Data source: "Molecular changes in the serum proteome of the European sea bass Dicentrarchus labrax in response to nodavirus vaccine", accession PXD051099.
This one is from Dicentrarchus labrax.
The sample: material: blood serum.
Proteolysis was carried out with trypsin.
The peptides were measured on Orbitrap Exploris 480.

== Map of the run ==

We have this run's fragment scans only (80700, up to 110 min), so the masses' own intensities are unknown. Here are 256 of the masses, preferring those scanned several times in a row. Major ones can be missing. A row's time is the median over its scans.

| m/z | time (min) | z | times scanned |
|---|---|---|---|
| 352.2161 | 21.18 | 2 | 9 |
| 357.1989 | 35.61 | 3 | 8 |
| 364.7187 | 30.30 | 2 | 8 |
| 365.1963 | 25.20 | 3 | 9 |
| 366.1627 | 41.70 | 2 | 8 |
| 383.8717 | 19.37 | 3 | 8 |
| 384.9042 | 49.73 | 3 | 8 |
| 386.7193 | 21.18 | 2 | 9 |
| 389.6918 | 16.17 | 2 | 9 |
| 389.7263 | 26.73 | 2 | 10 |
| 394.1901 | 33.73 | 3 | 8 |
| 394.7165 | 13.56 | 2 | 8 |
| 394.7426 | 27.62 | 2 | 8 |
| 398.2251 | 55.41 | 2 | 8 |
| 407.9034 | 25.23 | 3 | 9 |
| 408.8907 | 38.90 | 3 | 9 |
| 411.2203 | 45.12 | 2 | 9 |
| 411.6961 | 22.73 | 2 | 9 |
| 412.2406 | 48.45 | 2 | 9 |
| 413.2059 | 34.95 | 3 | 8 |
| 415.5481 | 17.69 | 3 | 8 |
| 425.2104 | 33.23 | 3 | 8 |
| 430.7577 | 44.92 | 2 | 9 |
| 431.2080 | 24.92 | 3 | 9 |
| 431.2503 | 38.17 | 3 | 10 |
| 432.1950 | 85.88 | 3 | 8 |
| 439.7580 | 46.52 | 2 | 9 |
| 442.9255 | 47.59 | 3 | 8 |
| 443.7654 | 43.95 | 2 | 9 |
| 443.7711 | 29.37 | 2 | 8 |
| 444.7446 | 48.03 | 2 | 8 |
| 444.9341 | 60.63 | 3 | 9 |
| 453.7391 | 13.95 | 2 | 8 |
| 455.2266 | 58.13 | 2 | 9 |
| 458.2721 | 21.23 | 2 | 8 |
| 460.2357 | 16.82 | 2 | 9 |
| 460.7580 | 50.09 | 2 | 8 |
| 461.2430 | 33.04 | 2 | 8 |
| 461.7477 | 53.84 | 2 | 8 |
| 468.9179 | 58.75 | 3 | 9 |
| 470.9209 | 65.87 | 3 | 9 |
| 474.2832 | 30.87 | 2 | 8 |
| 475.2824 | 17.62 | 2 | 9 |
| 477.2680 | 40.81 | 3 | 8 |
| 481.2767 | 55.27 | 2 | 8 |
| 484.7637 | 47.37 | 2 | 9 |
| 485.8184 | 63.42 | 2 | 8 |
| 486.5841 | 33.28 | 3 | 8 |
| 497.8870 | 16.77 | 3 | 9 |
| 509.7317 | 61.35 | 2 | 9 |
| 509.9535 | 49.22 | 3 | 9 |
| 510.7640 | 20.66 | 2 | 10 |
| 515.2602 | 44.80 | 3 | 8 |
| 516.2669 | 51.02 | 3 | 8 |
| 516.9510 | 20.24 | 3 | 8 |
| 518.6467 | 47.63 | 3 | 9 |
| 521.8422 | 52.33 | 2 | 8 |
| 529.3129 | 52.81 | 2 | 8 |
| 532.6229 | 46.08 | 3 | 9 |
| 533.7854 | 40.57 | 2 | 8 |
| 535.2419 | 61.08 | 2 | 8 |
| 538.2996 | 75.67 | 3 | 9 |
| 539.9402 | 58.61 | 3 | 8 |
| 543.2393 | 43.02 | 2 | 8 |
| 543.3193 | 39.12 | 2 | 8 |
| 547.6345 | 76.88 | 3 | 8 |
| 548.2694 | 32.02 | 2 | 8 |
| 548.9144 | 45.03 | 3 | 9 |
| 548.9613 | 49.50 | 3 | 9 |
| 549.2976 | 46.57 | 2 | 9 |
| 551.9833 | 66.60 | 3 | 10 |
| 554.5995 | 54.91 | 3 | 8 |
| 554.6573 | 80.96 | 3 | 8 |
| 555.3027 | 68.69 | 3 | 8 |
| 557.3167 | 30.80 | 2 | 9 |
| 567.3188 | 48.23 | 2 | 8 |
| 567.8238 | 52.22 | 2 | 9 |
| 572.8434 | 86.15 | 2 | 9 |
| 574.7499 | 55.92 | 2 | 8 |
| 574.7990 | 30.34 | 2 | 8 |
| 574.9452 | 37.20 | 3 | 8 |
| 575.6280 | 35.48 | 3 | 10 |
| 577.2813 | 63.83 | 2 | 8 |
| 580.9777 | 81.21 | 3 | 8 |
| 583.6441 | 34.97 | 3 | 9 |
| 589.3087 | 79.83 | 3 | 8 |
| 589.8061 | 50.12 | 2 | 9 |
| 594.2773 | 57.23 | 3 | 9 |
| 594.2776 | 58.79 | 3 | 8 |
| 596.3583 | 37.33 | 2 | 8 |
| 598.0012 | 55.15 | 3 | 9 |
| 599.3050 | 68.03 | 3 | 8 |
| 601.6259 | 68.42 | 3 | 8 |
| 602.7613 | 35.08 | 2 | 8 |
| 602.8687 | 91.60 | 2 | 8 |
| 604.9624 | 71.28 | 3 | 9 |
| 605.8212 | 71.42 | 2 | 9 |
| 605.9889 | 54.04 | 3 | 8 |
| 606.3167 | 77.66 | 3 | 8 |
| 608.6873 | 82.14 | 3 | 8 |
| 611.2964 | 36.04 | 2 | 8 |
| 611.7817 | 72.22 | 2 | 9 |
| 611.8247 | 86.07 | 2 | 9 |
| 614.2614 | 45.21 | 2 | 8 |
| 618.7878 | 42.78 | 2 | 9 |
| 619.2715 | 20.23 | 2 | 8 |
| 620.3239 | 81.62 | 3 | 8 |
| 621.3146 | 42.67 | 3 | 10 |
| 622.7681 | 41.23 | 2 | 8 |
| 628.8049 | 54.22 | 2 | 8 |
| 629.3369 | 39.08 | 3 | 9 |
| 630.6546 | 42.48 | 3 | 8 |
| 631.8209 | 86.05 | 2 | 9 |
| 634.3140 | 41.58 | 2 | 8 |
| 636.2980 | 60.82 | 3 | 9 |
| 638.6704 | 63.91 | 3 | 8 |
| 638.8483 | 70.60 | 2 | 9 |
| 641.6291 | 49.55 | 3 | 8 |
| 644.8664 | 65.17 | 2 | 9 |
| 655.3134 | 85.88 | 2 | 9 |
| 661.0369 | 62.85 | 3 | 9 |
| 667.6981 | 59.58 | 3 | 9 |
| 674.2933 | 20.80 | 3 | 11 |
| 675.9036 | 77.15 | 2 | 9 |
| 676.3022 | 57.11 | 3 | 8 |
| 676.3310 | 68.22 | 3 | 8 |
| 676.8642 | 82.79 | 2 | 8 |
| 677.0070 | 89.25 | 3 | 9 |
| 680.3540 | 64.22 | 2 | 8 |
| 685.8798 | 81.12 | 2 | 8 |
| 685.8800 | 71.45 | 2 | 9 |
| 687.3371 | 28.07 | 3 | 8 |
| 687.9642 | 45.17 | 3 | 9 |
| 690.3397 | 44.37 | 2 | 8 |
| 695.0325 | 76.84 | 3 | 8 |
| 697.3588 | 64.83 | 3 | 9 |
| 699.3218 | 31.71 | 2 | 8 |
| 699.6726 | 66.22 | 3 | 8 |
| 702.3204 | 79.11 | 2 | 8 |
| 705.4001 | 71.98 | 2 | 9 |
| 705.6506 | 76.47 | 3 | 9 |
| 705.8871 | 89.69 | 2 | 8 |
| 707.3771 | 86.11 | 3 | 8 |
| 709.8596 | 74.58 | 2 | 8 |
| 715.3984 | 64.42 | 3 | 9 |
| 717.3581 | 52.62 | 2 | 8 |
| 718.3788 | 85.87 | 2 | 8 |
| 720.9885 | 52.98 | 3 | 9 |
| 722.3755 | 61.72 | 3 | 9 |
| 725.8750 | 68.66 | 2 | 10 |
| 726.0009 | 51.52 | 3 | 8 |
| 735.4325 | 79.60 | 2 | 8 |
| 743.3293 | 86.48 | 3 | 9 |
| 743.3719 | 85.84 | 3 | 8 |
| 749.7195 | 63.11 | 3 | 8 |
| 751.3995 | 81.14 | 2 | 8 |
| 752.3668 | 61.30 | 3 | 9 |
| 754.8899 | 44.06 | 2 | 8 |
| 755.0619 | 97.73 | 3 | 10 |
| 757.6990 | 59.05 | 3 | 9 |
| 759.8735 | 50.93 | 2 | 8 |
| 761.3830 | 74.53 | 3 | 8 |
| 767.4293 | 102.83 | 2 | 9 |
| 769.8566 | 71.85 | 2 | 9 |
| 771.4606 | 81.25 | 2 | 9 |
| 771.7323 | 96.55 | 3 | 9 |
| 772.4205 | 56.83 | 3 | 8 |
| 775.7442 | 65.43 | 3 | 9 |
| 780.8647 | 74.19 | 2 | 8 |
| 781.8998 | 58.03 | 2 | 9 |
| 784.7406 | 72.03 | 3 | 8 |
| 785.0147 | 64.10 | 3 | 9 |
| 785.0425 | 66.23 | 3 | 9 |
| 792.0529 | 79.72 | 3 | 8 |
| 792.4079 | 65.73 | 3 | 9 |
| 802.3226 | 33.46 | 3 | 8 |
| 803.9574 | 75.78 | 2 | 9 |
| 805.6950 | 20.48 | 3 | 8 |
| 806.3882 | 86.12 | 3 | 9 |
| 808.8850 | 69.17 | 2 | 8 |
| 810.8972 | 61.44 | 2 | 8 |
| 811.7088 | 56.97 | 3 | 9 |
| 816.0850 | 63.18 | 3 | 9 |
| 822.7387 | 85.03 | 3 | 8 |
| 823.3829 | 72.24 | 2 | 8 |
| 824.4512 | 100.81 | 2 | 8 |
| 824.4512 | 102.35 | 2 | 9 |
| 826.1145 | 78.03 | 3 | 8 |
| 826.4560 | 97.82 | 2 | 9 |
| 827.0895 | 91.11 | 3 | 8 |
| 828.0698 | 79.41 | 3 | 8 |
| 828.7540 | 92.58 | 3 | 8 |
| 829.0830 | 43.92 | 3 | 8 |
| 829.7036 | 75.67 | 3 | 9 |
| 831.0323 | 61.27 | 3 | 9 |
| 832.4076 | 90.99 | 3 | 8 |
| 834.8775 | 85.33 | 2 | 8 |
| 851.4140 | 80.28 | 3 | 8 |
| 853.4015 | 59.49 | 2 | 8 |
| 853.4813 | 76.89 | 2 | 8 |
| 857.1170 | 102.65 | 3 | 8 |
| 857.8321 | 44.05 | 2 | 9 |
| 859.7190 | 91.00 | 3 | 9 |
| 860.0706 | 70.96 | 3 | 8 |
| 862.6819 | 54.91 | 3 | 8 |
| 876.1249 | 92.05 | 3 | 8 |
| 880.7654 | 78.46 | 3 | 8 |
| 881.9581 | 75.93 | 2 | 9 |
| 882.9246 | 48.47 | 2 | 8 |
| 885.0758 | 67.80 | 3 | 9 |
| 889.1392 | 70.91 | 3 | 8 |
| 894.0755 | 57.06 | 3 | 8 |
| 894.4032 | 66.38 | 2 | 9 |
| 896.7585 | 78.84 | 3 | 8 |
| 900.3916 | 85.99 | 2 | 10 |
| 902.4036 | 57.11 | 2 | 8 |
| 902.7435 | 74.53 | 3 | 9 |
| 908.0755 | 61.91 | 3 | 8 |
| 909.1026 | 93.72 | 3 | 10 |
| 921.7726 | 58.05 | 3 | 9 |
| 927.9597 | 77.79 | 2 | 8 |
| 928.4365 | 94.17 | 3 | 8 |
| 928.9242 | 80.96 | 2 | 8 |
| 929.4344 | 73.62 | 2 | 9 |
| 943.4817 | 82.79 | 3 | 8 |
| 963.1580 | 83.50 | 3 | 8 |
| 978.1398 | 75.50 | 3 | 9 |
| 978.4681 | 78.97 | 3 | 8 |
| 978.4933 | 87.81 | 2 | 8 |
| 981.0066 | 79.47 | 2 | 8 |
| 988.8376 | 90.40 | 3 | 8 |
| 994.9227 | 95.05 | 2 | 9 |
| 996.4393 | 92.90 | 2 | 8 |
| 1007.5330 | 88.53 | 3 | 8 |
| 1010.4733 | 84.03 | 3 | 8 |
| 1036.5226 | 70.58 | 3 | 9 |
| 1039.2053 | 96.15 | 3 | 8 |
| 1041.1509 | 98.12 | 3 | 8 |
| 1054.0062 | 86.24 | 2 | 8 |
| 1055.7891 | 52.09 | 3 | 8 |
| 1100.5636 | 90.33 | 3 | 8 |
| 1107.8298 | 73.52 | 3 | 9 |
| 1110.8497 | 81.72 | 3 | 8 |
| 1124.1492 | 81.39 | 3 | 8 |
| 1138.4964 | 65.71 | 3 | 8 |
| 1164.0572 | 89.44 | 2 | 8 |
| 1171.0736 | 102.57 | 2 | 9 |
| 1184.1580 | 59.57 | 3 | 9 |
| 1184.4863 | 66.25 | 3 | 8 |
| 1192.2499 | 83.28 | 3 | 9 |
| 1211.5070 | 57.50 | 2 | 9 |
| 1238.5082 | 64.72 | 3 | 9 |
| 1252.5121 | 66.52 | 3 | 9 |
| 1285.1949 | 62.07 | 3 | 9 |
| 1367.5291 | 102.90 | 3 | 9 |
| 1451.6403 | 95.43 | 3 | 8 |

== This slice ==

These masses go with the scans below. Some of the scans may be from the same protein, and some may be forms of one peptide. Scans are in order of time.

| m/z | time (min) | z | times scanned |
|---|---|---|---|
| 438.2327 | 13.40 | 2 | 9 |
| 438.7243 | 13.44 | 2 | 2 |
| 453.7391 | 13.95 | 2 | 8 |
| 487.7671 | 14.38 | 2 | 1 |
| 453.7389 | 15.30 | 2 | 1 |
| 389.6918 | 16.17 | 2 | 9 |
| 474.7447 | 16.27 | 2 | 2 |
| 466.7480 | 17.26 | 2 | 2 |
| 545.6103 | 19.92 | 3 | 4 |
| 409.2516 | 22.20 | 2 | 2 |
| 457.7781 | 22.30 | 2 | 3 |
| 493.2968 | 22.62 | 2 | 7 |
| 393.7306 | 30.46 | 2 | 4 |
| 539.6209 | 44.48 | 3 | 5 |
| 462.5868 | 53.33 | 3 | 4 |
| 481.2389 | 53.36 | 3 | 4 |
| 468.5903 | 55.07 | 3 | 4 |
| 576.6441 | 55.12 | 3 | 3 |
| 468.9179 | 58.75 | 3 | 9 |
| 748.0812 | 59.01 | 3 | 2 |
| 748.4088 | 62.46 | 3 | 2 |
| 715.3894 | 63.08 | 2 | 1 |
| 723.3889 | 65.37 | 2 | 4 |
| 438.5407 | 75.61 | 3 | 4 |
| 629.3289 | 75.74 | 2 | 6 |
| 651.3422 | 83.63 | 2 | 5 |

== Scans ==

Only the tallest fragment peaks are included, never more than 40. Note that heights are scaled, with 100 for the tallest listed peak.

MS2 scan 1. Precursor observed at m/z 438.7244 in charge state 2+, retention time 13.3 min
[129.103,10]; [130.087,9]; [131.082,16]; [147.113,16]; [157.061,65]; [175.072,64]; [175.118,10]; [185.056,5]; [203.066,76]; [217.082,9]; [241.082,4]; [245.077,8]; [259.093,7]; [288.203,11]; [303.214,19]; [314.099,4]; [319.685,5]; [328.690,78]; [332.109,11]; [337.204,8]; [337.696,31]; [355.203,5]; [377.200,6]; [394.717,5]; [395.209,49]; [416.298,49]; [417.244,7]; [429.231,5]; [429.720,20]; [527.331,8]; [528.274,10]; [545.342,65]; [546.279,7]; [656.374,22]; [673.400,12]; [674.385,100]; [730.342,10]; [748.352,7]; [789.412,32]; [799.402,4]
Assigned peaks:
y1 +K	147.113
y2 +R	303.214
y3 +L	416.298
y4 +E	545.342
y5 +Q[+0.9840]	674.385
y5++	337.696
y6 +D	789.412
y6++	395.209
b2 +SD	203.066
b3 +Q[+0.9840]	332.109
b6 +ELR	730.342
y1-H2O	129.103
y1-NH3	130.087
y4-H2O	527.331
y5-H2O	656.374
y5-H2O++	328.690
b2-H2O	185.056
b3-H2O	314.099
a2	175.072
precursor-H2O++	429.720
internal-DQ[+0.9840]-CO	217.082
internal-Q[+0.9840]E-H2O	241.082
internal-DQ[+0.9840]	245.077
internal-Q[+0.9840]E	259.093
internal-Q[+0.9840]ELR	528.274
Candidates:
1. SDQ[+0.9840]ELRK - 99%

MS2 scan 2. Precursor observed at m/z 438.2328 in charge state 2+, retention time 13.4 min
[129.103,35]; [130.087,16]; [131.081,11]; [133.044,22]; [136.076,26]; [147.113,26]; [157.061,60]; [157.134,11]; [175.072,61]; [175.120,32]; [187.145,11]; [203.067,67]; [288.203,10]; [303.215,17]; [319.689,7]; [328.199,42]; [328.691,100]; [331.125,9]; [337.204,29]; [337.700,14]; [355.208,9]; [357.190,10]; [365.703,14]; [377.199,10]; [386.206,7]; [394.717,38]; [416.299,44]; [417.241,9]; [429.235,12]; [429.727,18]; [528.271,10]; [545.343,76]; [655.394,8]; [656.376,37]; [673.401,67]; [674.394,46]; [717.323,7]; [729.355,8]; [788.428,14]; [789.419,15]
Against scan 1, the neutral mass is about 0.98 Da lighter. The peaks in common include scan 1's b2, y1, y2, y3 and y4. Shifted by that mass, divided by the ion's charge: scan 1's b3 to 331.125, b6 to 729.355, y5 to 673.401, y5++ to 337.204, y6 to 788.428.
Assigned peaks:
y1 +K	147.113
y2 +R	303.215
y3 +L	416.299
y4 +E	545.343
y5 +Q	673.401
y5++	337.204
y6 +D	788.428
y6++	394.717
b2 +SD	203.067
b3 +Q	331.125
b6 +ELR	729.355
y1-H2O	129.103
y1-NH3	130.087
y5-H2O	655.394
y5-NH3	656.376
y5-H2O++	328.199
y5-NH3++	328.691
y6-NH3++	386.206
a2	175.072
Candidates:
1. SDQELRK - 99%

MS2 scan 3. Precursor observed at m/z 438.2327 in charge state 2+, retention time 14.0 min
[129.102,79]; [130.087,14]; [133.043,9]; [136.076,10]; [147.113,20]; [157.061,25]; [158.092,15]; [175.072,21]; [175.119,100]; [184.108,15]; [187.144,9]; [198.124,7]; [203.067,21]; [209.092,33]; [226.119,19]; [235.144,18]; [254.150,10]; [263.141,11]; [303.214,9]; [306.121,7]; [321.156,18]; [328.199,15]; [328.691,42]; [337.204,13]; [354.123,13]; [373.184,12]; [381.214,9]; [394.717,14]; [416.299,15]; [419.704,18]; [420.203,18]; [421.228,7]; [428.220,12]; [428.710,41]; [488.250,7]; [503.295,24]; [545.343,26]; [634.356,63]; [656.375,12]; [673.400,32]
Same precursor as scan 2. The peaks in common include scan 2's b2, y1, y2, y3, y4, y5, y5++ and y6++.
Assigned peaks:
y1 +K	147.113
y2 +R	303.214
y3 +L	416.299
y4 +E	545.343
y5 +Q	673.400
y5++	337.204
y6++ +D	394.717
b2 +SD	203.067
y1-H2O	129.102
y1-NH3	130.087
y5-NH3	656.375
y5-H2O++	328.199
y5-NH3++	328.691
a2	175.072
Candidates:
1. SDQELRK - 99%

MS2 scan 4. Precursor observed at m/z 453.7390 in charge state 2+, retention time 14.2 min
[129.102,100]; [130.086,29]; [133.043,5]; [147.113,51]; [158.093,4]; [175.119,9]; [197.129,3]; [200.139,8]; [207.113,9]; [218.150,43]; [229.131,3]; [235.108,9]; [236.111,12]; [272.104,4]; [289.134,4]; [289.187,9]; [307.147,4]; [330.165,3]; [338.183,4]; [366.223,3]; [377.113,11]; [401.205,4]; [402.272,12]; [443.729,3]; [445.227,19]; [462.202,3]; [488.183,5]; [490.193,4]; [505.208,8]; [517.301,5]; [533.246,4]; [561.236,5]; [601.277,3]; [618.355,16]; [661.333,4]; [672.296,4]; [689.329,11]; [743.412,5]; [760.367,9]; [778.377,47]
Assigned peaks:
y1 +K	147.113
y2 +A	218.150
y3 +A	289.187
y4 +L	402.272
y5 +D	517.301
y7 +C[+57.0215]T	778.377
b2 +KC[+57.0215]	289.134
b4 +TD	505.208
b6 +LA	689.329
b7 +A	760.367
y1-H2O	129.102
y1-NH3	130.086
y2-H2O	200.139
b2-NH3	272.104
b4-NH3	488.183
b6-NH3	672.296
a6	661.333
precursor-NH3++	445.227
internal-TDL	330.165
internal-C[+57.0215]TD	377.113
internal-TDLA	401.205
C(cam) immonium	133.043
Candidates:
1. KC[+57.0215]TDLAAK - 99%

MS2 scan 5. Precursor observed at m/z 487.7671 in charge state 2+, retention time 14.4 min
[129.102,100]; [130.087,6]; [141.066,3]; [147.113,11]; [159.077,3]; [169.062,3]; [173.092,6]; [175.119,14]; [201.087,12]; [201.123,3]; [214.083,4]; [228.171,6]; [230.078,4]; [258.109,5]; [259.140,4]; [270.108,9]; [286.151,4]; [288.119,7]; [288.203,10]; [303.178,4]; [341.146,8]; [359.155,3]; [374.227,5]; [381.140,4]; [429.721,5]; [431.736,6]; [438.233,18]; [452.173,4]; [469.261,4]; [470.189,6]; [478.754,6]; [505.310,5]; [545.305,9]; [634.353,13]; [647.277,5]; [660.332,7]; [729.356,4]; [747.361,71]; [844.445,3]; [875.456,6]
Assigned peaks:
y1 +R	175.119
y2 +L	288.203
y4 +QE	545.305
y5 +D	660.332
y6 +S	747.361
y7 +K	875.456
y7++	438.233
b2 +VK	228.171
y6-H2O	729.356
y7-NH3++	429.721
Candidates:
1. VKSDQELR - 99%

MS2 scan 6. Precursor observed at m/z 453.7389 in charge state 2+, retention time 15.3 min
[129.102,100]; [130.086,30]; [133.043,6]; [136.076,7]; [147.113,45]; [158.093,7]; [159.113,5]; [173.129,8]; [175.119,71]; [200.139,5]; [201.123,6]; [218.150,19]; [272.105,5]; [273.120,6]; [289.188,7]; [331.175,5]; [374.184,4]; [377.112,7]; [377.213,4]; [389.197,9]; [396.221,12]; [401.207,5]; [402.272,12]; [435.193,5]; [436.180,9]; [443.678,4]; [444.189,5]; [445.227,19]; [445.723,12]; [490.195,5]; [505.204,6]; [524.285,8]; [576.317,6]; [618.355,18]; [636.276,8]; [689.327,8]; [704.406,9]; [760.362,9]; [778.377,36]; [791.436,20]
The same precursor as scan 4. The peaks in common include scan 4's b4, b6, b7, y1, y2, y3, y4 and y7.
Assigned peaks:
y1 +K	147.113
y2 +A	218.150
y3 +A	289.188
y4 +L	402.272
y6 +TD	618.355
y7 +C[+57.0215]	778.377
b4	505.204
b6 +LA	689.327
b7 +A	760.362
y1-H2O	129.102
y1-NH3	130.086
y2-H2O	200.139
y2-NH3	201.123
b2-NH3	272.105
precursor-NH3++	445.227
internal-C[+57.0215]TD	377.112
internal-C[+57.0215]TDL	490.195
C(cam) immonium	133.043
Candidates:
1. KC[+57.0215]TDLAAK - 99%

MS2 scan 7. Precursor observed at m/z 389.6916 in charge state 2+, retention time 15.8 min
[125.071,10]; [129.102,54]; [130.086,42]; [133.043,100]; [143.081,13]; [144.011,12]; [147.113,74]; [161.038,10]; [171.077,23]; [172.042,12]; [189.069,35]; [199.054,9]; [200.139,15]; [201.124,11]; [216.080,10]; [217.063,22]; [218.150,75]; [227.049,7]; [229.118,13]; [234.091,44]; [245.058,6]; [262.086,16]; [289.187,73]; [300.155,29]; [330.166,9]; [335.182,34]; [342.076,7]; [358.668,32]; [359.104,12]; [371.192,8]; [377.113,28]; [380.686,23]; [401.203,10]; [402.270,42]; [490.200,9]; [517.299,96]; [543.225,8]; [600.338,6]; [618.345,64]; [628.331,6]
Compared with scan 6, the neutral mass is about 128.09 Da lighter. Recurring here: that scan's y1, y2, y3, y4 and y6. Moved by the same mass: scan 6's b4 to 377.113 (b3 here).
Assigned peaks:
y1 +K	147.113
y2 +A	218.150
y3 +A	289.187
y4 +L	402.270
y5 +D	517.299
y6 +T	618.345
b2 +C[+57.0215]T	262.086
b3 +D	377.113
b4 +L	490.200
y1-H2O	129.102
y1-NH3	130.086
y2-H2O	200.139
y2-NH3	201.124
y6-H2O	600.338
b3-H2O	359.104
b5-H2O	543.225
a1	133.043
a2	234.091
precursor-H2O++	380.686
internal-AA	143.081
internal-DL	229.118
internal-DLA	300.155
internal-TDL	330.166
internal-DLAA	371.192
internal-TDLA	401.203
Candidates:
1. C[+57.0215]TDLAAK - 99%

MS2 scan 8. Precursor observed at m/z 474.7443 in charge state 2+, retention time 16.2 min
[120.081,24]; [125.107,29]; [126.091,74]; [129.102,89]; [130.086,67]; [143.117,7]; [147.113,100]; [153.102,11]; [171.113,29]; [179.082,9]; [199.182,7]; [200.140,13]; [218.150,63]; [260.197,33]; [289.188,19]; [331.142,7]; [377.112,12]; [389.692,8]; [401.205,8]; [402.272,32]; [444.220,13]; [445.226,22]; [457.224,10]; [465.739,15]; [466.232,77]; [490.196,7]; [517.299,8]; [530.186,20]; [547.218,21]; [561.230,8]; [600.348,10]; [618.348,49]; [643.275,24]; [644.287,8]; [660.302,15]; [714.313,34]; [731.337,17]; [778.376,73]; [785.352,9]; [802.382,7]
Compared with scan 4, the neutral mass is about 42.01 Da heavier. Recurring here: scan 4's y1, y2, y3, y4, y5 and y7. Moved by the same mass: that scan's b2 to 331.142, b4 to 547.218, b6 to 731.337, b7 to 802.382.
Assigned peaks:
y1 +K	147.113
y2 +A	218.150
y3 +A	289.188
y4 +L	402.272
y5 +D	517.299
y6 +T	618.348
y7 +C[+57.0215]	778.376
y7++	389.692
b1 +[+42.0106]-K	171.113
b2 +C[+57.0215]	331.142
b4 +TD	547.218
b5 +L	660.302
b6 +A	731.337
b7 +A	802.382
y1-H2O	129.102
y1-NH3	130.086
y2-H2O	200.140
b5-NH3	643.275
b6-NH3	714.313
b7-NH3	785.352
a1	143.117
precursor-H2O++	465.739
precursor-NH3++	466.232
internal-C[+57.0215]TD	377.112
internal-TDLA	401.205
internal-C[+57.0215]TDL	490.196
Candidates:
1. [+42.0106]-KC[+57.0215]TDLAAK - 90%

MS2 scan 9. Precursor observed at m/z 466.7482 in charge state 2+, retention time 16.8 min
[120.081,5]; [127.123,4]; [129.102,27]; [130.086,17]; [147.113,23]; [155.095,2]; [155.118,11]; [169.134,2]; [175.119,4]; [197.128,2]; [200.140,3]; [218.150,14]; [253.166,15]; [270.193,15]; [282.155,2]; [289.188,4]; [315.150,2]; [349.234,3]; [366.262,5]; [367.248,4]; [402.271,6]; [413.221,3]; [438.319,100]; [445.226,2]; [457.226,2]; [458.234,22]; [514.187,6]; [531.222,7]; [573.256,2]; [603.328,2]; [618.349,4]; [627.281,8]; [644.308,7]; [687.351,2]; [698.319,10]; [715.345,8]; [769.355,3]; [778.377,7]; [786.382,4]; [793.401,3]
Compared with scan 4, this peptide measures about 26.02 Da heavier. Recurring here: scan 4's y1, y2, y3, y4 and y7. Shifted by that mass: scan 4's b2 to 315.150, b4 to 531.222, b6 to 715.345, b7 to 786.382.
Assigned peaks:
y1 +K	147.113
y2 +A	218.150
y3 +A	289.188
y4 +L	402.271
y6 +TD	618.349
y7 +C[+57.0215]	778.377
b1 +[+26.0157]-K	155.118
b2 +C[+57.0215]	315.150
b4 +TD	531.222
b5 +L	644.308
b6 +A	715.345
b7 +A	786.382
y1-H2O	129.102
y1-NH3	130.086
y2-H2O	200.140
b5-NH3	627.281
b6-NH3	698.319
b7-NH3	769.355
a1	127.123
a6	687.351
precursor-NH3++	458.234
Candidates:
1. [+26.0157]-KC[+57.0215]TDLAAK - 90%

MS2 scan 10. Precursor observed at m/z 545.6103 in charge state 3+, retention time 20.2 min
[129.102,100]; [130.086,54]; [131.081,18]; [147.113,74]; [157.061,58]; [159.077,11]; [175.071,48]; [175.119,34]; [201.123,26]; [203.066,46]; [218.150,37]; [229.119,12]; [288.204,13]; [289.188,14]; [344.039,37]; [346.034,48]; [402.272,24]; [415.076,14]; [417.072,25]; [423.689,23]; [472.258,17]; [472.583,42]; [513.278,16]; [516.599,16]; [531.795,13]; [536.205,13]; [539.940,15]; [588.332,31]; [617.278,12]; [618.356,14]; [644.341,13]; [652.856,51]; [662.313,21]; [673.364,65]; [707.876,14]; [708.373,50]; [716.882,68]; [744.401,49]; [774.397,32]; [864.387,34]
Against scan 4, this peptide measures about 728.35 Da heavier. Recurring here: that scan's y1, y2, y3 and y4.
Assigned peaks:
y1 +K	147.113
y2 +A	218.150
y3 +A	289.188
y4 +L	402.272
y9++	531.795
y10++ +L	588.332
y11++ +E	652.856
y12++ +Q	716.882
y13++ +D	774.397
y13+++	516.599
b2 +SD	203.066
b10++	617.278
y1-H2O	129.102
y1-NH3	130.086
y2-NH3	201.123
y11-NH3++	644.341
y12-H2O++	707.876
y12-NH3++	708.373
a2	175.071
precursor-NH3+++	539.940
internal-DL	229.119
Candidates:
1. SDQELRKC[+57.0215]TDLAAK - 99%

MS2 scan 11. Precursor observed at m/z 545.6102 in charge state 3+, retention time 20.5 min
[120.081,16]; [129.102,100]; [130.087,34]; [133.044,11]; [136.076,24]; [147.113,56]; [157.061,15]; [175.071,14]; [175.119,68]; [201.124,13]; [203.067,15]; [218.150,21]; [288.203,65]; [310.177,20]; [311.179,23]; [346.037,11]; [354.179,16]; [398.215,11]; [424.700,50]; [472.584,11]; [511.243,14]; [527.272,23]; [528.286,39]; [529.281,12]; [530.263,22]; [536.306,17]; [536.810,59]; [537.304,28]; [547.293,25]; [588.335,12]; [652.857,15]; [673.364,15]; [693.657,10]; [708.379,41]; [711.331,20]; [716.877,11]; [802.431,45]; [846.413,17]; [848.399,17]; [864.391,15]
Same precursor as scan 10 and at about the same time. The peaks in common include that scan's b2, y1, y2, y10++, y11++ and y12++.
Assigned peaks:
y1 +K	147.113
y2 +A	218.150
y10++	588.335
y11++ +E	652.857
y12++ +Q	716.877
b2 +SD	203.067
y1-H2O	129.102
y1-NH3	130.087
y2-NH3	201.124
y12-NH3++	708.379
b6-H2O	711.331
a2	175.071
C(cam) immonium	133.044
Candidates:
1. SDQELRKC[+57.0215]TDLAAK - 90%

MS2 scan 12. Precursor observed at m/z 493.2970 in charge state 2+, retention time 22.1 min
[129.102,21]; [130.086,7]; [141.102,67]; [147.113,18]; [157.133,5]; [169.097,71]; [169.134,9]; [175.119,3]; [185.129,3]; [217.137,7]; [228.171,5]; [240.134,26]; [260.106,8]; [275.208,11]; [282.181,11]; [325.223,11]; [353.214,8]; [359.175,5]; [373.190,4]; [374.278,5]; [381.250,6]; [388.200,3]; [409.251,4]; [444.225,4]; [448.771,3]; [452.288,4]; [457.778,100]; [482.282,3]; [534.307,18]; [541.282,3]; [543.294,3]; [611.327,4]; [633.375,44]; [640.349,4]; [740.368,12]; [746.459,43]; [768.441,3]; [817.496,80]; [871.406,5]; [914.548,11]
Assigned peaks:
y1 +K	147.113
y2 +K	275.208
y3 +V	374.278
y4 +C[+57.0215]	534.307
y5 +V	633.375
y6 +I	746.459
y7 +A	817.496
y7++	409.251
y8 +P	914.548
y8++	457.778
b2 +AP	169.097
b3 +A	240.134
b4 +I	353.214
b5 +V	452.288
y1-H2O	129.102
y1-NH3	130.086
a2	141.102
a4	325.223
internal-AI-CO	157.133
internal-AI	185.129
internal-VK	228.171
internal-VC[+57.0215]	260.106
internal-PAI	282.181
internal-VC[+57.0215]V	359.175
internal-IVC[+57.0215]	373.190
internal-PAIV	381.250
internal-C[+57.0215]VK	388.200
internal-AIVC[+57.0215]	444.225
internal-PAIVC[+57.0215]	541.282
internal-PAIVC[+57.0215]V	640.349
Candidates:
1. APAIVC[+57.0215]VKK - 99%

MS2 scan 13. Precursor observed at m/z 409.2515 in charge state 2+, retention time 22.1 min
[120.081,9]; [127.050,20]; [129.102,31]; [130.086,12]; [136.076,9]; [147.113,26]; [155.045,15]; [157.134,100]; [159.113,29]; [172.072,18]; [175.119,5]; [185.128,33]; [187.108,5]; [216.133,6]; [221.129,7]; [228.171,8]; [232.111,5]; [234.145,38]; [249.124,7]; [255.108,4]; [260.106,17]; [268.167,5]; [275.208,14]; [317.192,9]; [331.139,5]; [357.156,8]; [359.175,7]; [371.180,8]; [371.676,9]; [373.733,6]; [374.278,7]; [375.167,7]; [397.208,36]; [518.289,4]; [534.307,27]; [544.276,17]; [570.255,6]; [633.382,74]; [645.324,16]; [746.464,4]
Against scan 12, the neutral mass is about 168.09 Da lighter. Recurring here: scan 12's y1, y2, y3, y4, y5 and y6. Moved by the same mass, divided by the ion's charge: that scan's b4 to 185.128 (b2 here), y8++ to 373.733 (y6++ here).
Assigned peaks:
y1 +K	147.113
y2 +K	275.208
y3 +V	374.278
y4 +C[+57.0215]	534.307
y5 +V	633.382
y5++	317.192
y6 +I	746.464
y6++	373.733
b2 +AI	185.128
y1-H2O	129.102
y1-NH3	130.086
a2	157.134
internal-VK	228.171
internal-VC[+57.0215]-CO	232.111
internal-VC[+57.0215]	260.106
internal-VC[+57.0215]V	359.175
Candidates:
1. AIVC[+57.0215]VKK - 99%

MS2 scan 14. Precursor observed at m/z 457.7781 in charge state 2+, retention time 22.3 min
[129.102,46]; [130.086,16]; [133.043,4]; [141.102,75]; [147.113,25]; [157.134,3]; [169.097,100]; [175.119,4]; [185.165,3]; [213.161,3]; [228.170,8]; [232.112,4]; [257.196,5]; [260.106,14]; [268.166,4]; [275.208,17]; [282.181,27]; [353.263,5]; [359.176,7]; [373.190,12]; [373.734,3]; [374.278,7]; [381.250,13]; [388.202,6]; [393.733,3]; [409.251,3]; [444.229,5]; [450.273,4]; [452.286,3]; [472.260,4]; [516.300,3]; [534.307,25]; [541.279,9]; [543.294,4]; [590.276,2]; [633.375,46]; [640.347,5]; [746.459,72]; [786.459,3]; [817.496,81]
Compared with scan 12, the neutral mass is about 71.04 Da lighter. Recurring here: scan 12's y1, y2, y3, y4, y5, y6, y7 and y7++. Shifted by that mass: scan 12's b3 to 169.097 (b2 here), b4 to 282.181 (b3 here), b5 to 381.250 (b4 here).
Assigned peaks:
y1 +K	147.113
y2 +K	275.208
y3 +V	374.278
y4 +C[+57.0215]	534.307
y5 +V	633.375
y6 +I	746.459
y6++	373.734
y7 +A	817.496
y7++	409.251
b2 +PA	169.097
b3 +I	282.181
b4 +V	381.250
b5 +C[+57.0215]	541.279
b6 +V	640.347
y1-H2O	129.102
y1-NH3	130.086
y2-H2O	257.196
a2	141.102
internal-IV-CO	185.165
internal-IV	213.161
internal-VK	228.170
internal-VC[+57.0215]-CO	232.112
internal-VC[+57.0215]	260.106
internal-VC[+57.0215]V	359.176
internal-IVC[+57.0215]	373.190
internal-C[+57.0215]VK	388.202
internal-AIVC[+57.0215]	444.229
internal-IVC[+57.0215]V	472.260
C(cam) immonium	133.043
Candidates:
1. PAIVC[+57.0215]VKK - 99%

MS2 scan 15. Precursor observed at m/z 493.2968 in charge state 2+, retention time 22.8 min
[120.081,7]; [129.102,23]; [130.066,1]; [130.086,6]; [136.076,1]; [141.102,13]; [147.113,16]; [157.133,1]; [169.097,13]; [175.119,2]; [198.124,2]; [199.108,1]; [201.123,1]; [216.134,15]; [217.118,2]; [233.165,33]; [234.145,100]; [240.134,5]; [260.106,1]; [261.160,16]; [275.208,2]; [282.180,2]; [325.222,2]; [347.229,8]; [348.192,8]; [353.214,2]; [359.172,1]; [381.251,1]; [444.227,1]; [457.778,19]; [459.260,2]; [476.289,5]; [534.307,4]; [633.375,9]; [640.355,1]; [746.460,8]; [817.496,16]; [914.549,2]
Same precursor as scan 12. Recurring here: scan 12's y1, y2, y4, y5, y6, y7, y8 and y8++.
Assigned peaks:
y1 +K	147.113
y2 +K	275.208
y4 +C[+57.0215]V	534.307
y5 +V	633.375
y6 +I	746.460
y7 +A	817.496
y8 +P	914.549
y8++	457.778
b2 +AP	169.097
b3 +A	240.134
b4 +I	353.214
y1-H2O	129.102
y1-NH3	130.086
a2	141.102
a4	325.222
internal-PAI	282.180
internal-VC[+57.0215]V	359.172
internal-PAIV	381.251
internal-AIVC[+57.0215]	444.227
Candidates:
1. APAIVC[+57.0215]VKK - 99%

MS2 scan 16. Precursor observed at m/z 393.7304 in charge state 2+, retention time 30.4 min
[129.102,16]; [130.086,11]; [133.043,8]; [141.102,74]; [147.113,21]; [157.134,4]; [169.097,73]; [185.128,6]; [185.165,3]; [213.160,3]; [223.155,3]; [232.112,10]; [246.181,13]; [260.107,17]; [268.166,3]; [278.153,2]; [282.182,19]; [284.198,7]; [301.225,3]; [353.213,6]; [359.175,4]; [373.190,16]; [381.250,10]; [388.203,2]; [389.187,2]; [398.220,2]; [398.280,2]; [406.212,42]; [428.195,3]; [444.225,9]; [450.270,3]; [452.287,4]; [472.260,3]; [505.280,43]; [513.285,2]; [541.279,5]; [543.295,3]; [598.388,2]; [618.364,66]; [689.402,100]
Compared with scan 14, this peptide measures about 128.10 Da lighter. The peaks in common include scan 14's b2, b3, b4, b5 and y1. Moved by the same mass: scan 14's y3 to 246.181 (y2 here), y4 to 406.212 (y3 here), y5 to 505.280 (y4 here), y6 to 618.364 (y5 here), y7 to 689.402 (y6 here).
Assigned peaks:
y1 +K	147.113
y2 +V	246.181
y3 +C[+57.0215]	406.212
y4 +V	505.280
y5 +I	618.364
y6 +A	689.402
b2 +PA	169.097
b3 +I	282.182
b4 +V	381.250
b5 +C[+57.0215]	541.279
y1-H2O	129.102
y1-NH3	130.086
y3-H2O	388.203
y3-NH3	389.187
a2	141.102
a5	513.285
internal-AI-CO	157.134
internal-AI	185.128
internal-IV-CO	185.165
internal-IV	213.160
internal-VC[+57.0215]-CO	232.112
internal-VC[+57.0215]	260.107
internal-AIV	284.198
internal-VC[+57.0215]V	359.175
internal-IVC[+57.0215]	373.190
internal-AIVC[+57.0215]	444.225
internal-IVC[+57.0215]V	472.260
C(cam) immonium	133.043
Candidates:
1. PAIVC[+57.0215]VK - 99%

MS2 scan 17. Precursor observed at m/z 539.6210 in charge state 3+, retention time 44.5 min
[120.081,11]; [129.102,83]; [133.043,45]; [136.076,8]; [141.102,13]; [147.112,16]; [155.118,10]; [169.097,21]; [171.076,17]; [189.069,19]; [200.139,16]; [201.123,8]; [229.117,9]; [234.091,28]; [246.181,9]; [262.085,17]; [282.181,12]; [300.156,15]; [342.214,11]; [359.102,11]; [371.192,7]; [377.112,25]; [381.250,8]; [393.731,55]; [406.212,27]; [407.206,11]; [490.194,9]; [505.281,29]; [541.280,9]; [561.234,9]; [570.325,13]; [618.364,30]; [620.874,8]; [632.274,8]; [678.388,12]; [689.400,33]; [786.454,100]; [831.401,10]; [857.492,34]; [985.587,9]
Compared with scan 16, this peptide measures about 830.39 Da heavier. Recurring here: that scan's y1, y2, y3, y4, y5 and y6.
Assigned peaks:
y1 +K	147.112
y2 +V	246.181
y3 +C[+57.0215]	406.212
y4 +V	505.281
y5 +I	618.364
y6 +A	689.400
y7 +P	786.454
y7++	393.731
y8 +A	857.492
y9 +K	985.587
y12++ +LAA	620.874
y13++ +D	678.388
b2 +C[+57.0215]T	262.085
b3 +D	377.112
b4 +L	490.194
b5 +A	561.234
b6 +A	632.274
b8 +KA	831.401
y1-H2O	129.102
b3-H2O	359.102
a1	133.043
a2	234.091
internal-AP-CO	141.102
internal-AP	169.097
internal-AK	200.139
internal-DL-CO	201.123
internal-DL	229.117
internal-PAI	282.181
internal-DLA	300.156
internal-AAKA	342.214
internal-DLAA	371.192
internal-PAIV	381.250
internal-PAIVC[+57.0215]	541.280
Candidates:
1. C[+57.0215]TDLAAKAPAIVC[+57.0215]VK - 99%

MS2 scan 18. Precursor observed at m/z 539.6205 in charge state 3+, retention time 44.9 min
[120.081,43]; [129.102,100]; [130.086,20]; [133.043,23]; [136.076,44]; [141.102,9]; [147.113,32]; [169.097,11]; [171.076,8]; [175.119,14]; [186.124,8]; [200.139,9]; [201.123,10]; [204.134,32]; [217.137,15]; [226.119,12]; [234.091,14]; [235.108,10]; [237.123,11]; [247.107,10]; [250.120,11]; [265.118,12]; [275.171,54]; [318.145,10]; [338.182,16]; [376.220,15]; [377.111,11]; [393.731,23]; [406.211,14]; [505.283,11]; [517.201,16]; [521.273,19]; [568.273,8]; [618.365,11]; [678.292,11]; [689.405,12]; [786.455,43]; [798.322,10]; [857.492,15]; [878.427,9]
Same precursor as scan 17 and at about the same time. The peaks in common include scan 17's y1, y3, y4, y5, y6, y7, y7++ and y8.
Assigned peaks:
y1 +K	147.113
y3 +C[+57.0215]V	406.211
y4 +V	505.283
y5 +I	618.365
y6 +A	689.405
y7 +P	786.455
y7++	393.731
y8 +A	857.492
b3 +C[+57.0215]TD	377.111
y1-H2O	129.102
y1-NH3	130.086
a1	133.043
a2	234.091
Candidates:
1. C[+57.0215]TDLAAKAPAIVC[+57.0215]VK - 99%

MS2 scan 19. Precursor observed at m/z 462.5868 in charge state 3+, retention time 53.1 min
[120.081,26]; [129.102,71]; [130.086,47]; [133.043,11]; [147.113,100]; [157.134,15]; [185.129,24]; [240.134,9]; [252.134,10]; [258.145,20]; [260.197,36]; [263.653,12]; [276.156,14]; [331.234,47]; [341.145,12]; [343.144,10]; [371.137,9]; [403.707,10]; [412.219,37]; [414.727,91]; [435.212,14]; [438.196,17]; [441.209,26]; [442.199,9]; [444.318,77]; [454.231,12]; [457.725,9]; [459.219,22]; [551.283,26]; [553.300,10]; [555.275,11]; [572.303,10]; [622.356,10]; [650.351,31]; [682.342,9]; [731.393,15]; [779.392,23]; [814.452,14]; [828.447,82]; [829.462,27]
Assigned peaks:
y1 +K	147.113
y2 +I	260.197
y3 +A	331.234
y4 +I	444.318
y7 +D[-18.0106]C[+57.0215]I	814.452
b4	459.219
b5 +I	572.303
y1-H2O	129.102
y1-NH3	130.086
b3-NH3	341.145
b4-H2O	441.209
b5-NH3	555.275
internal-ID[-18.0106]C[+57.0215]	371.137
C(cam) immonium	133.043
Candidates:
1. KDNTID[-18.0106]C[+57.0215]IIAIK - 90%

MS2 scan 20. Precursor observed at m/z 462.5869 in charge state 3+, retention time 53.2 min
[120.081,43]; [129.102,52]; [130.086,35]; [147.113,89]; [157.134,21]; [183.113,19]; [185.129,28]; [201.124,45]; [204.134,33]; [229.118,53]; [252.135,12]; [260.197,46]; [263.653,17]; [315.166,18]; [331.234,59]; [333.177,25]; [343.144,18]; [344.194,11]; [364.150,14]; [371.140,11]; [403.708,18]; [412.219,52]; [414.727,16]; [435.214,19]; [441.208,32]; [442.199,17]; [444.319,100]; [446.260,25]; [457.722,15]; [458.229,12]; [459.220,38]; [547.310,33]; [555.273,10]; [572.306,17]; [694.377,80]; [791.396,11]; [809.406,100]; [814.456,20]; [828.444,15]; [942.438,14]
Assigned peaks: none
Candidates: unassigned

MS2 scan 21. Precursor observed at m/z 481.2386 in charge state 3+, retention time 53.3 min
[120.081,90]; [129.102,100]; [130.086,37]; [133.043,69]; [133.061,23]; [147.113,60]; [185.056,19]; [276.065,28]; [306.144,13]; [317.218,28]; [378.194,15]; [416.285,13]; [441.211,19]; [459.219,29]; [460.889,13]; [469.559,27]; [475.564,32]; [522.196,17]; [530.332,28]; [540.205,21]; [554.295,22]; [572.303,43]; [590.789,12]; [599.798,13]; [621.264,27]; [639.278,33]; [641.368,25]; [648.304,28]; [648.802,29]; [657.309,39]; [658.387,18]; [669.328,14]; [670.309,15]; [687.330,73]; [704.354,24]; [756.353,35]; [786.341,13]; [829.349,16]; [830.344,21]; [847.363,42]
Assigned peaks: none
Candidates: unassigned

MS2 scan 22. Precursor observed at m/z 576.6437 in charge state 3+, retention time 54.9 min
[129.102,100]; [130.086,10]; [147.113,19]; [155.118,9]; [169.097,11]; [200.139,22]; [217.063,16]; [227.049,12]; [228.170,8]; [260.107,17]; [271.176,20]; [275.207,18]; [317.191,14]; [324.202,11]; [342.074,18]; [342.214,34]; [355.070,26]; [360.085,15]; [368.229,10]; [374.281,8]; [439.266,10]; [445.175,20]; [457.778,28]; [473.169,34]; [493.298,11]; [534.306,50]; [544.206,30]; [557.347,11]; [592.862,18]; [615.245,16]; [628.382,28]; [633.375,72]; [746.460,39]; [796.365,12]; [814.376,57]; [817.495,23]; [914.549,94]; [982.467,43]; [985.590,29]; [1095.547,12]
Against scan 12, this peptide measures about 742.33 Da heavier. The peaks in common include scan 12's y1, y2, y4, y5, y6, y7, y8 and y8++. Shifted by that mass: scan 12's b3 to 982.467 (b10 here), b4 to 1095.547 (b11 here).
Assigned peaks:
y1 +K	147.113
y2 +K	275.207
y4 +C[+57.0215]V	534.306
y5 +V	633.375
y5++	317.191
y6 +I	746.460
y7 +A	817.495
y8 +P	914.549
y8++	457.778
y9 +A	985.590
y9++	493.298
y10++ +K	557.347
y11++ +A	592.862
y12++ +A	628.382
b3 +C[+39.9949]TD	360.085
b4 +L	473.169
b5 +A	544.206
b6 +A	615.245
b8 +KA	814.376
b10 +PA	982.467
b11 +I	1095.547
y1-H2O	129.102
y1-NH3	130.086
b2-H2O	227.049
b3-H2O	342.074
b8-H2O	796.365
a2	217.063
a4	445.175
internal-AP	169.097
internal-AK	200.139
internal-VK	228.170
internal-VC[+57.0215]	260.107
internal-AAK	271.176
internal-AAKA	342.214
internal-AKAP	368.229
Candidates:
1. C[+39.9949]TDLAAKAPAIVC[+57.0215]VKK - 75%

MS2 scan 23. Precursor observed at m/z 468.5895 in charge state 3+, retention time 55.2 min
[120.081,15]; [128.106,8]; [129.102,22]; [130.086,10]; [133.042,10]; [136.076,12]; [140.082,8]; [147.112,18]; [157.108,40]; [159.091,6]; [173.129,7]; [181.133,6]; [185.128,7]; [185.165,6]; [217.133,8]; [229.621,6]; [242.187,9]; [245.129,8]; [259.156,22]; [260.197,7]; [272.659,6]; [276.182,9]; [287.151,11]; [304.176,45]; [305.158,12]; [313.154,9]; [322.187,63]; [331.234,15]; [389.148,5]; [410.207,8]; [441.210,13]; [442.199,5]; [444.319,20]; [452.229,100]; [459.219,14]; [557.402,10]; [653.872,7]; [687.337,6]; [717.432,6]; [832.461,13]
Against scan 19, this peptide measures about 18.01 Da heavier. Recurring here: scan 19's b4, y1, y2, y3 and y4. Moved by the same mass: scan 19's y7 to 832.461.
Assigned peaks:
y1 +K	147.112
y2 +I	260.197
y3 +A	331.234
y4 +I	444.319
y5 +I	557.402
y6 +C[+57.0215]	717.432
y7 +D	832.461
b4	459.219
b6 +ID	687.337
y1-H2O	129.102
y1-NH3	130.086
y2-H2O	242.187
b4-H2O	441.210
internal-IDC[+57.0215]	389.148
C(cam) immonium	133.042
Candidates:
1. KDNTIDC[+57.0215]IIAIK - 99%

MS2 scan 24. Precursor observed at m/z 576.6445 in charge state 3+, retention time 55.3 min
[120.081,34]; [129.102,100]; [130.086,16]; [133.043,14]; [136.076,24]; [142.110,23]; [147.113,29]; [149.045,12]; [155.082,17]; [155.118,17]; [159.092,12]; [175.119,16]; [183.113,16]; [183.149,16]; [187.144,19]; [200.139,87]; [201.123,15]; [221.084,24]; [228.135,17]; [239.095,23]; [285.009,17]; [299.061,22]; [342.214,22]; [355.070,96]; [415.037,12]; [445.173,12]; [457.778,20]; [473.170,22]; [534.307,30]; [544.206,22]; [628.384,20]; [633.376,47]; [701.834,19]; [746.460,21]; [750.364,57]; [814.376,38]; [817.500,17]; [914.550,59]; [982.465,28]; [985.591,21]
Compared with scan 12, the neutral mass is about 742.33 Da heavier. The peaks in common include that scan's y1, y4, y5, y6, y7, y8 and y8++. Shifted by that mass: scan 12's b3 to 982.465 (b10 here).
Assigned peaks:
y1 +K	147.113
y4 +C[+57.0215]VK	534.307
y5 +V	633.376
y6 +I	746.460
y7 +A	817.500
y8 +P	914.550
y8++	457.778
y9 +A	985.591
y12++ +AAK	628.384
b4	473.170
b5 +A	544.206
b8 +AKA	814.376
b10 +PA	982.465
y1-H2O	129.102
y1-NH3	130.086
a4	445.173
internal-AAKA	342.214
C(cam) immonium	133.043
Candidates:
1. C[+39.9949]TDLAAKAPAIVC[+57.0215]VKK - 70%

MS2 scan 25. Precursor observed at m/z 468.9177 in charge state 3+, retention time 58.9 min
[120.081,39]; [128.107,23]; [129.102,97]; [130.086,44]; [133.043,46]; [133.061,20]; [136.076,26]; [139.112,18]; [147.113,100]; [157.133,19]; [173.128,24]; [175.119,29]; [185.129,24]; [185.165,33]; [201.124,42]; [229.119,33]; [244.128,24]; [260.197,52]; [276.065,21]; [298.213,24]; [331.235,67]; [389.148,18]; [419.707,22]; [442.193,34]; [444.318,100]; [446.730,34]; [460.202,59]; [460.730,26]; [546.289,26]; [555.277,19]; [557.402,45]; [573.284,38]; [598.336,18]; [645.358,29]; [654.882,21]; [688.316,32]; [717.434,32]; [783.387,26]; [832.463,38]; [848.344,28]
Relative to scan 23, the neutral mass is about 0.98 Da heavier. The peaks in common include scan 23's y1, y2, y3, y4, y5, y6 and y7. Moved by the same mass: scan 23's b4 to 460.202, b6 to 688.316.
Assigned peaks:
y1 +K	147.113
y2 +I	260.197
y3 +A	331.235
y4 +I	444.318
y5 +I	557.402
y6 +C[+57.0215]	717.434
y7 +D	832.463
b2 +KD	244.128
b4 +N[+0.9840]T	460.202
b5 +I	573.284
b6 +D	688.316
b7 +C[+57.0215]	848.344
y1-H2O	129.102
y1-NH3	130.086
b4-H2O	442.193
b5-H2O	555.277
internal-IA-CO	157.133
internal-IA	185.129
internal-ID-CO	201.124
internal-ID	229.119
internal-DC[+57.0215]	276.065
internal-IIA	298.213
internal-IDC[+57.0215]	389.148
C(cam) immonium	133.043
Candidates:
1. KDN[+0.9840]TIDC[+57.0215]IIAIK - 95%

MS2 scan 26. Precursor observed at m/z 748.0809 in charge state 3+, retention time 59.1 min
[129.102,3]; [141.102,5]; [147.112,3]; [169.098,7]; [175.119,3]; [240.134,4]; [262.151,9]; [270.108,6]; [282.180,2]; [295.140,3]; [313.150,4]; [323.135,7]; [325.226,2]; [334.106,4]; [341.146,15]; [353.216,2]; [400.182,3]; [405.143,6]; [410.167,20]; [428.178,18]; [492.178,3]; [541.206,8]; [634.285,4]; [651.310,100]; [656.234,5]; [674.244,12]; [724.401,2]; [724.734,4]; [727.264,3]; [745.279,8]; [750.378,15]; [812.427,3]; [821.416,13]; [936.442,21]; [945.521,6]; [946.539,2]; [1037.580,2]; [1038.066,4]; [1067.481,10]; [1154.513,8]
Against scan 12, this peptide measures about 1256.64 Da heavier. Recurring here: that scan's b2, b3, b4 and y1. Moved by the same mass, divided by the ion's charge: that scan's y7++ to 1037.580 (y18++ here).
Assigned peaks:
y1 +K	147.112
y16++	945.521
y18++ +AI	1037.580
y19+++ +P	724.401
b2 +AP	169.098
b3 +A	240.134
b4 +I	353.216
y1-H2O	129.102
a2	141.102
a4	325.226
y19+++ iso1	724.734
Candidates:
1. APAIVC[+57.0215]VKKDNTIDC[+57.0215]IIAIK - 60%

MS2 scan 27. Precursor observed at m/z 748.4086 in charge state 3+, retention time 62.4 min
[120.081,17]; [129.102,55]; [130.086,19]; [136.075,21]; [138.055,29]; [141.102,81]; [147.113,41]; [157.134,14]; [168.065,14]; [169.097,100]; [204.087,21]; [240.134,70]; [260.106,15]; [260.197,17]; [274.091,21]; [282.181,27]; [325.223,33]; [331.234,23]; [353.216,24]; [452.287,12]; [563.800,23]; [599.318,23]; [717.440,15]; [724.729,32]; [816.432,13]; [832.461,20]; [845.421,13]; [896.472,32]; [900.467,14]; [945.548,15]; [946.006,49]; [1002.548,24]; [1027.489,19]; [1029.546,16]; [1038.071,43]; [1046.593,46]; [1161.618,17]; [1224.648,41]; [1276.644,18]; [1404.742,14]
Compared with scan 25, the neutral mass is about 838.47 Da heavier. Shared peaks include scan 25's y1, y2, y3, y6 and y7.
Assigned peaks:
y1 +K	147.113
y2 +I	260.197
y3 +A	331.234
y6 +C[+57.0215]II	717.440
y7 +D	832.461
y8 +I	945.548
y9 +T	1046.593
y10 +N[+0.9840]	1161.618
y11 +D	1276.644
y12 +K	1404.742
y15++ +C[+57.0215]VK	896.472
y16++ +V	946.006
y17++ +I	1002.548
y18++ +A	1038.071
y19+++ +P	724.729
b2 +AP	169.097
b3 +A	240.134
b4 +I	353.216
b5 +V	452.287
b11++	599.318
y1-H2O	129.102
y1-NH3	130.086
a2	141.102
a4	325.223
internal-VC[+57.0215]	260.106
internal-PAI	282.181
Candidates:
1. APAIVC[+57.0215]VKKDN[+0.9840]TIDC[+57.0215]IIAIK - 99%

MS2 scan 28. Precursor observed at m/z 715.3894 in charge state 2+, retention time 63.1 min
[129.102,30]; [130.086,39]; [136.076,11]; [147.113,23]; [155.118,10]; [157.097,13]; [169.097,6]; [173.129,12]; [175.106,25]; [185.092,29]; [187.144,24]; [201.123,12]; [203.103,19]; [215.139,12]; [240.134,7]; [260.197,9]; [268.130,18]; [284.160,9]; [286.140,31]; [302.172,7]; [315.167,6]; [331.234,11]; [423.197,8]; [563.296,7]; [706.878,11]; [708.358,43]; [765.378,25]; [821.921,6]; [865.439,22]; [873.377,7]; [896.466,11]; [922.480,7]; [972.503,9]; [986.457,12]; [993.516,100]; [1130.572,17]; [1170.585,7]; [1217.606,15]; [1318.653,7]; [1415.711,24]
Relative to scan 23, the neutral mass is about 26.02 Da heavier. The peaks in common include that scan's y1, y2 and y3.
Assigned peaks:
y1 +K	147.113
y2 +I	260.197
y3 +A	331.234
b1 +[+26.0157]-K	155.118
b7	873.377
b8 +I	986.457
b10 +IA	1170.585
y1-H2O	129.102
y1-NH3	130.086
precursor-NH3++	706.878
Candidates:
1. [+26.0157]-KDNTIDC[+57.0215]IIAIK - 55%

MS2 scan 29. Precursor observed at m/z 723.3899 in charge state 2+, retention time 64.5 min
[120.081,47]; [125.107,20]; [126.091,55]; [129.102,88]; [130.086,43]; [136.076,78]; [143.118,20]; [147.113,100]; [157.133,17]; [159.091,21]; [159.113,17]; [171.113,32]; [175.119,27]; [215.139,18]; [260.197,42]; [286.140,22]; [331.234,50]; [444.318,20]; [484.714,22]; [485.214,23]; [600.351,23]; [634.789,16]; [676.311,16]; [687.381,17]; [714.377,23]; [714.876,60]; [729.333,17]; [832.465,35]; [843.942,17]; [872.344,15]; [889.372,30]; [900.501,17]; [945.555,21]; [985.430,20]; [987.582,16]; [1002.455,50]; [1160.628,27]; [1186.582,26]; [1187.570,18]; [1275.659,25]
Relative to scan 23, this peptide measures about 42.02 Da heavier. The peaks in common include scan 23's y1, y2, y3, y4 and y7.
Assigned peaks:
y1 +K	147.113
y2 +I	260.197
y3 +A	331.234
y4 +I	444.318
y7 +DC[+57.0215]I	832.465
y10 +NTI	1160.628
y11 +D	1275.659
b1 +[+42.0106]-K	171.113
b2 +D	286.140
b7	889.372
b8 +I	1002.455
b10 +IA	1186.582
y1-H2O	129.102
y1-NH3	130.086
b7-NH3	872.344
b8-NH3	985.430
a1	143.118
precursor-H2O++	714.377
precursor-NH3++	714.876
internal-TI	215.139
Candidates:
1. [+42.0106]-KDNTIDC[+57.0215]IIAIK - 90%

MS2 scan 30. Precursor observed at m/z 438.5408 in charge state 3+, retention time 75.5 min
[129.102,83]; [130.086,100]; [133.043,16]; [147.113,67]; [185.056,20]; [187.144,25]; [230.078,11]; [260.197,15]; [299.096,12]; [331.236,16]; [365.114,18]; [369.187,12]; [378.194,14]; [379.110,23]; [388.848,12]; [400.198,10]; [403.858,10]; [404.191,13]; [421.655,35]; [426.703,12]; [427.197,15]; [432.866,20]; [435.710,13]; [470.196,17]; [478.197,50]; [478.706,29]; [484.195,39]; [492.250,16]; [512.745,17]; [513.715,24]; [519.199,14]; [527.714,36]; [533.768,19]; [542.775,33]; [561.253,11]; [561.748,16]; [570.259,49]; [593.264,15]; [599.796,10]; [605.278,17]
Compared with scan 23, the neutral mass is about 90.15 Da lighter. The peaks in common include that scan's y1, y2 and y3.
Assigned peaks:
y1 +K	147.113
y2 +I	260.197
y3 +A	331.236
y7++	435.710
y8++ +I	492.250
y9++ +T	542.775
y10++ +N	599.796
y10+++	400.198
b2 +DN	230.078
y1-H2O	129.102
y1-NH3	130.086
y7-H2O++	426.703
y7-NH3++	427.197
y9-H2O++	533.768
precursor-NH3+++	432.866
C(cam) immonium	133.043
Candidates:
1. DNTIDC[+57.0215]IIAIK and a calcium ion in place of two protons (+37.947 Da), position not fixed by the fragments - 90%

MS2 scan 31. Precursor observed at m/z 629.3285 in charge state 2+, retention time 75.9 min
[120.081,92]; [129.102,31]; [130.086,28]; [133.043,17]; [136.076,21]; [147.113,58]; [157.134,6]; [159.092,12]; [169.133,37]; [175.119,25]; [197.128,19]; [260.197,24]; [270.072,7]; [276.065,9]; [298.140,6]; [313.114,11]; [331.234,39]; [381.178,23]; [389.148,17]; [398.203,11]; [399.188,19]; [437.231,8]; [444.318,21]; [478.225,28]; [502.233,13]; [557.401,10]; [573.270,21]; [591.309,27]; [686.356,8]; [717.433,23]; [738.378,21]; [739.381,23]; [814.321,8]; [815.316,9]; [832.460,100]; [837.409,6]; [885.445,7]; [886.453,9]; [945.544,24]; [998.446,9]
Against scan 19, this peptide measures about 128.10 Da lighter. The peaks in common include scan 19's y1, y2, y3 and y4.
Assigned peaks:
y1 +K	147.113
y2 +I	260.197
y3 +A	331.234
y4 +I	444.318
y5 +I	557.401
y6 +C[+57.0215]	717.433
y7 +D	832.460
y8 +I	945.544
b3 +DNT[-18.0106]	313.114
y1-H2O	129.102
y1-NH3	130.086
internal-IDC[+57.0215]	389.148
internal-IDC[+57.0215]I	502.233
C(cam) immonium	133.043
Candidates:
1. DNT[-18.0106]IDC[+57.0215]IIAIK - 55%
2. D[-18.0106]NTIDC[+57.0215]IIAIK - 35%
The doubt is over which residue is modified.

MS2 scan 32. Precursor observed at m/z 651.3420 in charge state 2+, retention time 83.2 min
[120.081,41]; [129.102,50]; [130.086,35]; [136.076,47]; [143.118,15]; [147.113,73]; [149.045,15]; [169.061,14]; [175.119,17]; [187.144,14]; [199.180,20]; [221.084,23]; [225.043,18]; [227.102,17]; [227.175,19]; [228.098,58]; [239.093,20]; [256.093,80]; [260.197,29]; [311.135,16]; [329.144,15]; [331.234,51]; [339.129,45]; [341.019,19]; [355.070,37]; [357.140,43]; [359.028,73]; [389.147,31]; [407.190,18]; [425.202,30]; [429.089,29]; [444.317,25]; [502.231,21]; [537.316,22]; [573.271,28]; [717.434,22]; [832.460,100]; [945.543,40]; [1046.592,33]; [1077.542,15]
Compared with scan 30, the neutral mass is about 11.93 Da lighter. The peaks in common include that scan's y1, y2 and y3.
Assigned peaks:
y1 +K	147.113
y2 +I	260.197
y3 +A	331.234
y4 +I	444.317
y6 +C[+57.0215]I	717.434
y7 +D	832.460
y8 +I	945.543
y9 +T	1046.592
b2 +[+26.0157]-DN	256.093
b3 +T	357.140
y1-H2O	129.102
y1-NH3	130.086
b3-H2O	339.129
a2	228.098
a3	329.144
internal-II-CO	199.180
internal-II	227.175
internal-IDC[+57.0215]	389.147
internal-IDC[+57.0215]I	502.231
Candidates:
1. [+26.0157]-DNTIDC[+57.0215]IIAIK - 85%

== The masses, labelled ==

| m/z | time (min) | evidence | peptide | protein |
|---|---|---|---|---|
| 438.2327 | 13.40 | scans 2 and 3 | SDQELRK | Serotransferrin (A0A8C4EEN9) |
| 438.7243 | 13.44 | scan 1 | SDQ[+0.9840]ELRK | Serotransferrin (A0A8C4EEN9) |
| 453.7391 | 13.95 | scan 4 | KC[+57.0215]TDLAAK | Serotransferrin (A0A8C4EEN9) |
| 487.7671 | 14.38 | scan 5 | VKSDQELR | Serotransferrin (A0A8C4EEN9) |
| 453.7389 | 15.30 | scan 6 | KC[+57.0215]TDLAAK | Serotransferrin (A0A8C4EEN9) |
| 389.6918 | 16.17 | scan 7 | C[+57.0215]TDLAAK | Serotransferrin (A0A8C4EEN9) |
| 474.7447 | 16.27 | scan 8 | [+42.0106]-KC[+57.0215]TDLAAK | Serotransferrin (A0A8C4EEN9) |
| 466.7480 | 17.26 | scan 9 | [+26.0157]-KC[+57.0215]TDLAAK | Serotransferrin (A0A8C4EEN9) |
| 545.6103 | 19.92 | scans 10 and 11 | SDQELRKC[+57.0215]TDLAAK | Serotransferrin (A0A8C4EEN9) |
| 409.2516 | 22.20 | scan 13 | AIVC[+57.0215]VKK | Serotransferrin (A0A8C4EEN9) |
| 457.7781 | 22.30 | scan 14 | PAIVC[+57.0215]VKK | Serotransferrin (A0A8C4EEN9) |
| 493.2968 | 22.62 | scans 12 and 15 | APAIVC[+57.0215]VKK | Serotransferrin (A0A8C4EEN9) |
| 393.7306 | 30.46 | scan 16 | PAIVC[+57.0215]VK | Serotransferrin (A0A8C4EEN9) |
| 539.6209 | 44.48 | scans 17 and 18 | C[+57.0215]TDLAAKAPAIVC[+57.0215]VK | Serotransferrin (A0A8C4EEN9) |
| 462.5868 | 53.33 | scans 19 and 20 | KDNTID[-18.0106]C[+57.0215]IIAIK | Serotransferrin (A0A8C4EEN9) |
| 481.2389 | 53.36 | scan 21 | no label | - |
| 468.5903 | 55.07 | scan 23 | KDNTIDC[+57.0215]IIAIK | Serotransferrin (A0A8C4EEN9) |
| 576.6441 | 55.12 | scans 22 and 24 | C[+39.9949]TDLAAKAPAIVC[+57.0215]VKK (uncertain) | Serotransferrin (A0A8C4EEN9), if the peptide is right |
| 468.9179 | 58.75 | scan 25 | KDN[+0.9840]TIDC[+57.0215]IIAIK | Serotransferrin (A0A8C4EEN9) |
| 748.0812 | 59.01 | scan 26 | APAIVC[+57.0215]VKKDNTIDC[+57.0215]IIAIK (uncertain) | Serotransferrin (A0A8C4EEN9), if the peptide is right |
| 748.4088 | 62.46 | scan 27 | APAIVC[+57.0215]VKKDN[+0.9840]TIDC[+57.0215]IIAIK | Serotransferrin (A0A8C4EEN9) |
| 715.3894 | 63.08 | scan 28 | [+26.0157]-KDNTIDC[+57.0215]IIAIK (uncertain) | Serotransferrin (A0A8C4EEN9), if the peptide is right |
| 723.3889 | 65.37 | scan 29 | [+42.0106]-KDNTIDC[+57.0215]IIAIK | Serotransferrin (A0A8C4EEN9) |
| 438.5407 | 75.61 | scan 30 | DNTIDC[+57.0215]IIAIK, carrying a calcium ion in place of two protons (+37.947 Da) at an undetermined site | Serotransferrin (A0A8C4EEN9) |
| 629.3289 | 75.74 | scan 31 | DNT[-18.0106]IDC[+57.0215]IIAIK (site uncertain) | Serotransferrin (A0A8C4EEN9) |
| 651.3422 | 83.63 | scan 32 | [+26.0157]-DNTIDC[+57.0215]IIAIK | Serotransferrin (A0A8C4EEN9) |

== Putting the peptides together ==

- Scans 1, 2, 3, 4, 5, 6, 7, 8, 9, 10, 11, 12, 13, 14, 15, 16, 17, 18, 19, 23, 25, 27, 29, 30, 31 and 32: 13 peptides of Serotransferrin (A0A8C4EEN9). These scans cover residues 28-63 of its 685 residues. Scans 22, 24, 26 and 28 may belong here too.